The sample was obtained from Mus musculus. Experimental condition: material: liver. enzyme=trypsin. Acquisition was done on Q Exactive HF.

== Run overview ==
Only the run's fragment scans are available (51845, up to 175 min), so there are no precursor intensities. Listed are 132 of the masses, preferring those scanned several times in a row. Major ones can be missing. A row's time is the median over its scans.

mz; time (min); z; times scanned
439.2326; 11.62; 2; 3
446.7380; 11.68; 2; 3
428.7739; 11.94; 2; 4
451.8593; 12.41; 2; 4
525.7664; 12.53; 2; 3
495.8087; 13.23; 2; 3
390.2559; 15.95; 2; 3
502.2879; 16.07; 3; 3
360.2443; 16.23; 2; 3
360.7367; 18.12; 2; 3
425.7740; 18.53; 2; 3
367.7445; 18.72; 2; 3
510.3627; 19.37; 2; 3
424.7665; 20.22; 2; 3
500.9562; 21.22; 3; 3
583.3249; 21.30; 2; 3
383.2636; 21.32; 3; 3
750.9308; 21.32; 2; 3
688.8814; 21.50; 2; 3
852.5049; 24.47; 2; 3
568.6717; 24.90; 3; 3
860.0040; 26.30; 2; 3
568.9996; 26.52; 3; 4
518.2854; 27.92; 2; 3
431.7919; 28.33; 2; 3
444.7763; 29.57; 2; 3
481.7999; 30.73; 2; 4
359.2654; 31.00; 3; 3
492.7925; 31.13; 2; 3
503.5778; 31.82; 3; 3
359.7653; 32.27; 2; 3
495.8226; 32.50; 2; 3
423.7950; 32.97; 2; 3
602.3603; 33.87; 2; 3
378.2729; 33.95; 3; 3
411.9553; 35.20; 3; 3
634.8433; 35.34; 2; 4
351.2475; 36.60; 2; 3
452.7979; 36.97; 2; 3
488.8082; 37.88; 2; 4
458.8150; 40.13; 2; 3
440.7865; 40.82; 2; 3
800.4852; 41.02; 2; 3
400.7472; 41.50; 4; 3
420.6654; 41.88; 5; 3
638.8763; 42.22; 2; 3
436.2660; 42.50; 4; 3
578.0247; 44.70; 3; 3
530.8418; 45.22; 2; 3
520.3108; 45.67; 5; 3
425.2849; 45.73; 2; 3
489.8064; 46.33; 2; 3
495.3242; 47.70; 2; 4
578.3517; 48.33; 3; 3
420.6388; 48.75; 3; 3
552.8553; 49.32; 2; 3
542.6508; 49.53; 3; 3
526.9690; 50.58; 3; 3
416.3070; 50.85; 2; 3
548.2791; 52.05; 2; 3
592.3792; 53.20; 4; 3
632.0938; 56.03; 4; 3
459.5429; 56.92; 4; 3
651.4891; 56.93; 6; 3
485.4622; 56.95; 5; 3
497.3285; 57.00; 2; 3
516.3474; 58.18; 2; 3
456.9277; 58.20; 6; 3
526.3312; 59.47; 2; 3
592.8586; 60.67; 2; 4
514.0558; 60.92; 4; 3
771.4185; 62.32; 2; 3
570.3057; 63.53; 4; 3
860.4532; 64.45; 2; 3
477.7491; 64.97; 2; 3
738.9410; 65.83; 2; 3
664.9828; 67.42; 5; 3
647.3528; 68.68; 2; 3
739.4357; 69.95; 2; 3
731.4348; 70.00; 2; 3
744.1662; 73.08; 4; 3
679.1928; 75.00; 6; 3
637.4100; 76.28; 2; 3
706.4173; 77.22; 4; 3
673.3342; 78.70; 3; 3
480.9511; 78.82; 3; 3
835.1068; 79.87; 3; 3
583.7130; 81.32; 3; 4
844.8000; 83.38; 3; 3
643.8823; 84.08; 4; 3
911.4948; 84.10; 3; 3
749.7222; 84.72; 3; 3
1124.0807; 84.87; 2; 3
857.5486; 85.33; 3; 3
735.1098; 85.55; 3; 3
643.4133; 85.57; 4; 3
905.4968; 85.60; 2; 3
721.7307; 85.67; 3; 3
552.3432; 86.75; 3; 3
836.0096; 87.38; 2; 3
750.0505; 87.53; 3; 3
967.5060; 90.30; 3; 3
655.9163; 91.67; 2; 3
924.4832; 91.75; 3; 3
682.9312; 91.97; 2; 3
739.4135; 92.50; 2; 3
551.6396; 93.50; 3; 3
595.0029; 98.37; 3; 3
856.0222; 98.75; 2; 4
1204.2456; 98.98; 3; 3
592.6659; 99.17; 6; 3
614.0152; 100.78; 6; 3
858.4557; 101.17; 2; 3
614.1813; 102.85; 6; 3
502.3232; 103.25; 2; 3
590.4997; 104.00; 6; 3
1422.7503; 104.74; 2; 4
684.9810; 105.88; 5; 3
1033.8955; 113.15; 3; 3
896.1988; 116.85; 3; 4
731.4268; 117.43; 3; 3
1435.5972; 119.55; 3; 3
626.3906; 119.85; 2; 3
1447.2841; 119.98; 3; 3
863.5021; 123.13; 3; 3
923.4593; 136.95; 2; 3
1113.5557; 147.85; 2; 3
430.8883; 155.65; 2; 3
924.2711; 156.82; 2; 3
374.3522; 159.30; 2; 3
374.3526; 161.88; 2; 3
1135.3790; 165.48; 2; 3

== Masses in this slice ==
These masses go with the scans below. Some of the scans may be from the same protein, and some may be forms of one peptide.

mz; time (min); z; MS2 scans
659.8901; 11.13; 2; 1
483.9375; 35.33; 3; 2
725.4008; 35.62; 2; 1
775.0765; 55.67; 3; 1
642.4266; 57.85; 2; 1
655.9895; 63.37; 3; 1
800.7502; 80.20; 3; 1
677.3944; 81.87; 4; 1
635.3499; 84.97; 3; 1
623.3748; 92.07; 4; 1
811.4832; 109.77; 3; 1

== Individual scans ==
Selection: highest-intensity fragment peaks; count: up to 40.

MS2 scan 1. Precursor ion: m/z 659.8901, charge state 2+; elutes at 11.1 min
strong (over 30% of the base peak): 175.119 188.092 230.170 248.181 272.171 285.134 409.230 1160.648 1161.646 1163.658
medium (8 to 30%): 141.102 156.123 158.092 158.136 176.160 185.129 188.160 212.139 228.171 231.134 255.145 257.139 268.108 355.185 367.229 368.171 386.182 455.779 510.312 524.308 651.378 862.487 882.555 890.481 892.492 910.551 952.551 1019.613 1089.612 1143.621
Proposed peptides:
1. (tmt)-HK(tmt)GEHPR (prob. 0.99)
Peak labels: 175.119 y1 +R; 272.171 y2 +P; 409.230 y3 +H; 952.551 y6 +K(tmt)GE; 367.229 b1 +(tmt)-H; 910.551 b4 +K(tmt)GE; 455.779 b4++; 524.308 b5++ +H; 158.092 y1-NH3; 255.145 y2-NH3; 882.555 a4; 651.378 parent-NH3++; 230.170 cleaved tag

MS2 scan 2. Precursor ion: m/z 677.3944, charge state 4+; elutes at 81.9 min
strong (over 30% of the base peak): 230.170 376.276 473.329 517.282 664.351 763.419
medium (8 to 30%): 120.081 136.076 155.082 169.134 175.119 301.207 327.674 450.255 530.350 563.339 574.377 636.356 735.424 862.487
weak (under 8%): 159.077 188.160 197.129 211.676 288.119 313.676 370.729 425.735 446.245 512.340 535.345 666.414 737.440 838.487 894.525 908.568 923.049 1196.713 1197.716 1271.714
Proposed peptides:
1. (tmt)-ATDFVVPGPGK(tmt)VEITYTPK(tmt) (prob. 0.90)
Peak labels: 376.276 y1 +K(tmt); 473.329 y2 +P; 574.377 y3 +T; 737.440 y4 +Y; 838.487 y5 +T; 923.049 y13++; 301.207 b1 +(tmt)-A; 517.282 b3 +TD; 664.351 b4 +F; 763.419 b5 +V; 862.487 b6 +V; 636.356 a4; 735.424 a5; 155.082 int. PG; 169.134 int. VP-CO; 197.129 int. VP; 512.340 int. PGK(tmt); 666.414 int. PGPGK(tmt); 120.081 Imm-F; 136.076 Imm-Y; 230.170 cleaved tag

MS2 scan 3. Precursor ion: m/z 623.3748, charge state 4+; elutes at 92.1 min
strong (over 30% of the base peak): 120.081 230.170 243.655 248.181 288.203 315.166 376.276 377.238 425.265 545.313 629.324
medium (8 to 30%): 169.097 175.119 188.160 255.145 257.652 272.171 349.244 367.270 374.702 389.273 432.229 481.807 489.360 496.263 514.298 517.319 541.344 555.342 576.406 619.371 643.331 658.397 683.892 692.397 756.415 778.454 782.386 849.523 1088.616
Proposed peptides:
1. (tmt)-FK(tmt)DIFQEIYDK(tmt)K(tmt) (prob. 0.99)
Peak labels: 376.276 y1 +K(tmt); 367.270 y2++ +K(tmt); 377.238 b1 +(tmt)-F; 849.523 b3 +K(tmt)D; 425.265 b3++; 481.807 b4++ +I; 555.342 b5++ +F; 619.371 b6++ +Q; 683.892 b7++ +E; 349.244 a1; 120.081 Imm-F; 230.170 cleaved tag

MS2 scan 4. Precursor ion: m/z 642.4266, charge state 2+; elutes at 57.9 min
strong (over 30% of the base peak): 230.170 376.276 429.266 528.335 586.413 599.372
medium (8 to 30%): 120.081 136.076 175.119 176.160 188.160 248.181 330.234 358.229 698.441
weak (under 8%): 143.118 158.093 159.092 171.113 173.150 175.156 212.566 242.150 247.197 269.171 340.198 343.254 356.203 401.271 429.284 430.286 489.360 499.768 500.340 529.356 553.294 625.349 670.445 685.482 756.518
Proposed peptides:
1. (tmt)-QAVAVPLK(tmt) (prob. 0.99)
Peak labels: 376.276 y1 +K(tmt); 489.360 y2 +L; 586.413 y3 +P; 685.482 y4 +V; 756.518 y5 +A; 358.229 b1 +(tmt)-Q; 429.266 b2 +A; 528.335 b3 +V; 599.372 b4 +A; 698.441 b5 +V; 330.234 a1; 401.271 a2; 500.340 a3; 670.445 a5; 143.118 int. AV-CO; 171.113 int. AV; 242.150 int. AVA; 230.170 cleaved tag

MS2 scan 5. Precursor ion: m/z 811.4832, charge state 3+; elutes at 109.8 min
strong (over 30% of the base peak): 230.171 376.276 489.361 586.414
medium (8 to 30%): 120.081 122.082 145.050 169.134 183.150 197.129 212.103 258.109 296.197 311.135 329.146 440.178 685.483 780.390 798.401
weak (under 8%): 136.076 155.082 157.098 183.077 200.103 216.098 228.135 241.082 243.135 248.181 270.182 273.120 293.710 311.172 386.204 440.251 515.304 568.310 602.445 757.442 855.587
Proposed peptides:
1. EAQELNLPVVGSQLVGLVPLK(tmt) (prob. 0.90)
Peak labels: 376.276 y1 +K(tmt); 489.361 y2 +L; 586.414 y3 +P; 293.710 y3++; 685.483 y4 +V; 855.587 y6 +GL; 329.146 b3 +EAQ; 798.401 b7; 183.077 b2-H2O; 311.135 b3-H2O; 440.178 b4-H2O; 780.390 b7-H2O; 157.098 int. VG; 169.134 int. PV-CO; 197.129 int. PV; 200.103 int. AQ; 216.098 int. SQ; 228.135 int. LN; 243.135 int. EL; 258.109 int. QE; 270.182 int. LVG; 273.120 int. GSQ; 296.197 int. PVV; 386.204 int. GSQL; 440.251 int. PVVGS; 568.310 int. PVVGSQ; 230.171 cleaved tag

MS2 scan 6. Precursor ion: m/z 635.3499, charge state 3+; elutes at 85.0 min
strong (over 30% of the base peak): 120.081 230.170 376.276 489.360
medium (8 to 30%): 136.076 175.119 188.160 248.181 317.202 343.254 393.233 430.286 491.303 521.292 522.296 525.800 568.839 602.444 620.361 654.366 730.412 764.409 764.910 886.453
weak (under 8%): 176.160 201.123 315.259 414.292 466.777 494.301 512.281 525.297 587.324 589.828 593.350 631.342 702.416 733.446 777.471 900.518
Proposed peptides:
1. FK(tmt)DIFQEIYDK(tmt) (prob. 0.90)
Peak labels: 376.276 y1 +K(tmt); 491.303 y2 +D; 654.366 y3 +Y; 620.361 b3 +FK(tmt)D; 733.446 b4 +I; 120.081 Imm-F; 136.076 Imm-Y; 230.170 cleaved tag

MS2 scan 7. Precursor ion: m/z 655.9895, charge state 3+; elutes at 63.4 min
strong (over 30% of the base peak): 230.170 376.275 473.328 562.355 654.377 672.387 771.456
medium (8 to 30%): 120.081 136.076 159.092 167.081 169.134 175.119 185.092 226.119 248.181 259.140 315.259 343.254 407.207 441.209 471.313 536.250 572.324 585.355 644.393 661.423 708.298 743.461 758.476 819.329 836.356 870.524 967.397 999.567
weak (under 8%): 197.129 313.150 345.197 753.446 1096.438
Proposed peptides:
1. (tmt)-IQGGSVVEMQGDEMTR (prob. 0.99)
Peak labels: 175.119 y1 +R; 407.207 y3 +MT; 536.250 y4 +E; 708.298 y6 +GD; 836.356 y7 +Q; 967.397 y8 +M; 1096.438 y9 +E; 343.254 b1 +(tmt)-I; 471.313 b2 +Q; 585.355 b4 +GG; 672.387 b5 +S; 771.456 b6 +V; 870.524 b7 +V; 999.567 b8 +E; 259.140 y2-NH3; 819.329 y7-NH3; 654.377 b5-H2O; 753.446 b6-H2O; 315.259 a1; 644.393 a5; 743.461 a6; 230.170 cleaved tag

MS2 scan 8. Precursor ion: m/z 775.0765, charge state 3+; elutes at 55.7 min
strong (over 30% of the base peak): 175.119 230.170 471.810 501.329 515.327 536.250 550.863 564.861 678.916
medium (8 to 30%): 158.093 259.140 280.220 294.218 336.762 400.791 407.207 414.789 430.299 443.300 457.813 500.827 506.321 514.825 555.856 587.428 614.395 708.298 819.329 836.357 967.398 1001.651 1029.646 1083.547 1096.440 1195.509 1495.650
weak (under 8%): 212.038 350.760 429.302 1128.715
Against scan 7, this peptide measures about 357.26 Da heavier. The peaks in common include scan 7's y1, y3, y4, y6, y7, y8 and y9. Shifted by that mass: scan 7's b5 to 1029.646 (b6 here), b6 to 1128.715 (b7 here).
Proposed peptides:
1. (tmt)-K(tmt)IQGGSVVEMQGDEMTR (prob. 0.99)
Peak labels: 175.119 y1 +R; 407.207 y3 +MT; 536.250 y4 +E; 708.298 y6 +GD; 836.357 y7 +Q; 967.398 y8 +M; 1096.440 y9 +E; 1195.509 y10 +V; 1495.650 y14; 587.428 b1 +(tmt)-K(tmt); 294.218 b1++; 350.760 b2++ +I; 414.789 b3++ +Q; 443.300 b4++ +G; 471.810 b5++ +G; 1029.646 b6 +S; 515.327 b6++; 1128.715 b7 +V; 564.861 b7++; 614.395 b8++ +V; 678.916 b9++ +E; 158.093 y1-NH3; 259.140 y2-NH3; 819.329 y7-NH3; 506.321 b6-H2O++; 555.856 b7-H2O++; 1001.651 a6; 230.170 cleaved tag

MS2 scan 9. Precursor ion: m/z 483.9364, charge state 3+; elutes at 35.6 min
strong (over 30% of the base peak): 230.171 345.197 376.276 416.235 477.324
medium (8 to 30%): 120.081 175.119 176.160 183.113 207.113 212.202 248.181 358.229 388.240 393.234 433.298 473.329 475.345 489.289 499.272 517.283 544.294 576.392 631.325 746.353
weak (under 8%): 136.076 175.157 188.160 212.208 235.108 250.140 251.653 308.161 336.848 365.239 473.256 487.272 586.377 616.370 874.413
Proposed peptides:
1. (tmt)-DATNDQVTK(tmt) (prob. 0.99)
Peak labels: 376.276 y1 +K(tmt); 477.324 y2 +T; 576.392 y3 +V; 345.197 b1 +(tmt)-D; 416.235 b2 +A; 517.283 b3 +T; 631.325 b4 +N; 746.353 b5 +D; 874.413 b6 +Q; 499.272 b3-H2O; 388.240 a2; 489.289 a3; 230.171 cleaved tag

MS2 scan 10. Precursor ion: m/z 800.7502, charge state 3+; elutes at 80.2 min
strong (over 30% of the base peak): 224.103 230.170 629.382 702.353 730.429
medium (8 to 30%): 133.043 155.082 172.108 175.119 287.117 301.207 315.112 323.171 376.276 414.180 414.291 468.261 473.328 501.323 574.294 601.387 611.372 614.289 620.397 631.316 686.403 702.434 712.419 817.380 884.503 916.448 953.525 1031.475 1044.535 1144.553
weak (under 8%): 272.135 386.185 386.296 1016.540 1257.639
Proposed peptides:
1. (tmt)-AISQTPGC(cam)VLLDVDAGPSTNR (prob. 0.99)
Peak labels: 175.119 y1 +R; 574.294 y5; 631.316 y6 +G; 702.353 y7 +A; 817.380 y8 +D; 916.448 y9 +V; 1031.475 y10 +D; 1144.553 y11 +L; 1257.639 y12 +L; 301.207 b1 +(tmt)-A; 414.291 b2 +I; 501.323 b3 +S; 629.382 b4 +Q; 730.429 b5 +T; 884.503 b7 +PG; 1044.535 b8 +C(cam); 272.135 y2-NH3; 614.289 y6-NH3; 611.372 b4-H2O; 712.419 b5-H2O; 386.296 a2; 473.328 a3; 601.387 a4; 702.434 a5; 1016.540 a8; 155.082 int. PG; 315.112 int. PGC(cam); 414.180 int. PGC(cam)V; 133.043 Imm-C(cam); 230.170 cleaved tag

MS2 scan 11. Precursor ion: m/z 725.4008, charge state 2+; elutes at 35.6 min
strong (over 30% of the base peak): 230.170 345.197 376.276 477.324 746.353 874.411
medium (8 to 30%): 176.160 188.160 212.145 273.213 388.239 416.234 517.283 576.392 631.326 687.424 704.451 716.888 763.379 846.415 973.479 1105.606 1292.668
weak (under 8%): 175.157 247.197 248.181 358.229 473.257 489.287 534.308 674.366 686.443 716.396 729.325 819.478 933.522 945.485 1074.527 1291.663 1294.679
Same neutral mass as scan 9, at another charge and at about the same time. The peaks in common include scan 9's b2, b3, b4, b5, b6, y1, y2 and y3.
Proposed peptides:
1. (tmt)-DATNDQVTK(tmt) (prob. 0.99)
Peak labels: 376.276 y1 +K(tmt); 477.324 y2 +T; 576.392 y3 +V; 704.451 y4 +Q; 819.478 y5 +D; 933.522 y6 +N; 1105.606 y8 +AT; 345.197 b1 +(tmt)-D; 416.234 b2 +A; 517.283 b3 +T; 631.326 b4 +N; 746.353 b5 +D; 874.411 b6 +Q; 973.479 b7 +V; 1074.527 b8 +T; 686.443 y4-H2O; 687.424 y4-NH3; 729.325 b5-NH3; 388.239 a2; 489.287 a3; 846.415 a6; 945.485 a7; 716.396 parent-H2O++; 716.888 parent-NH3++; 230.170 cleaved tag

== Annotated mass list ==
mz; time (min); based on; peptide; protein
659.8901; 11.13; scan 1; (tmt)-HK(tmt)GEHPR; Ftcd
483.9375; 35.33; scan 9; (tmt)-DATNDQVTK(tmt); Idh1
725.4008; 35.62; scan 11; (tmt)-DATNDQVTK(tmt); Idh1
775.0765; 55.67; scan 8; (tmt)-K(tmt)IQGGSVVEMQGDEMTR; Idh1
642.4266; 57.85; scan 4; (tmt)-QAVAVPLK(tmt); Ftcd
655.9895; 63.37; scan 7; (tmt)-IQGGSVVEMQGDEMTR; Idh1
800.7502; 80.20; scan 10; (tmt)-AISQTPGC(cam)VLLDVDAGPSTNR; Ftcd
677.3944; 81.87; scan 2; (tmt)-ATDFVVPGPGK(tmt)VEITYTPK(tmt); Idh1
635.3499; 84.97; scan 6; FK(tmt)DIFQEIYDK(tmt); Idh1
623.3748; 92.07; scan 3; (tmt)-FK(tmt)DIFQEIYDK(tmt)K(tmt); Idh1
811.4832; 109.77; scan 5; EAQELNLPVVGSQLVGLVPLK(tmt); Ftcd

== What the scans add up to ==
- Scans 1, 4, 5 and 10: 4 peptides of Formimidoyltransferase-cyclodeaminase (Ftcd, Q91XD4). These scans cover residues 26-46, 78-84, 256-276 and 446-453 of its 541 residues.
- Scans 2, 3, 6, 7, 8, 9 and 11: 6 peptides of Isocitrate dehydrogenase [NADP] cytoplasmic (Idh1, O88844). These scans cover residues 4-20, 50-58, 141-159 and 223-234 of its 414 residues.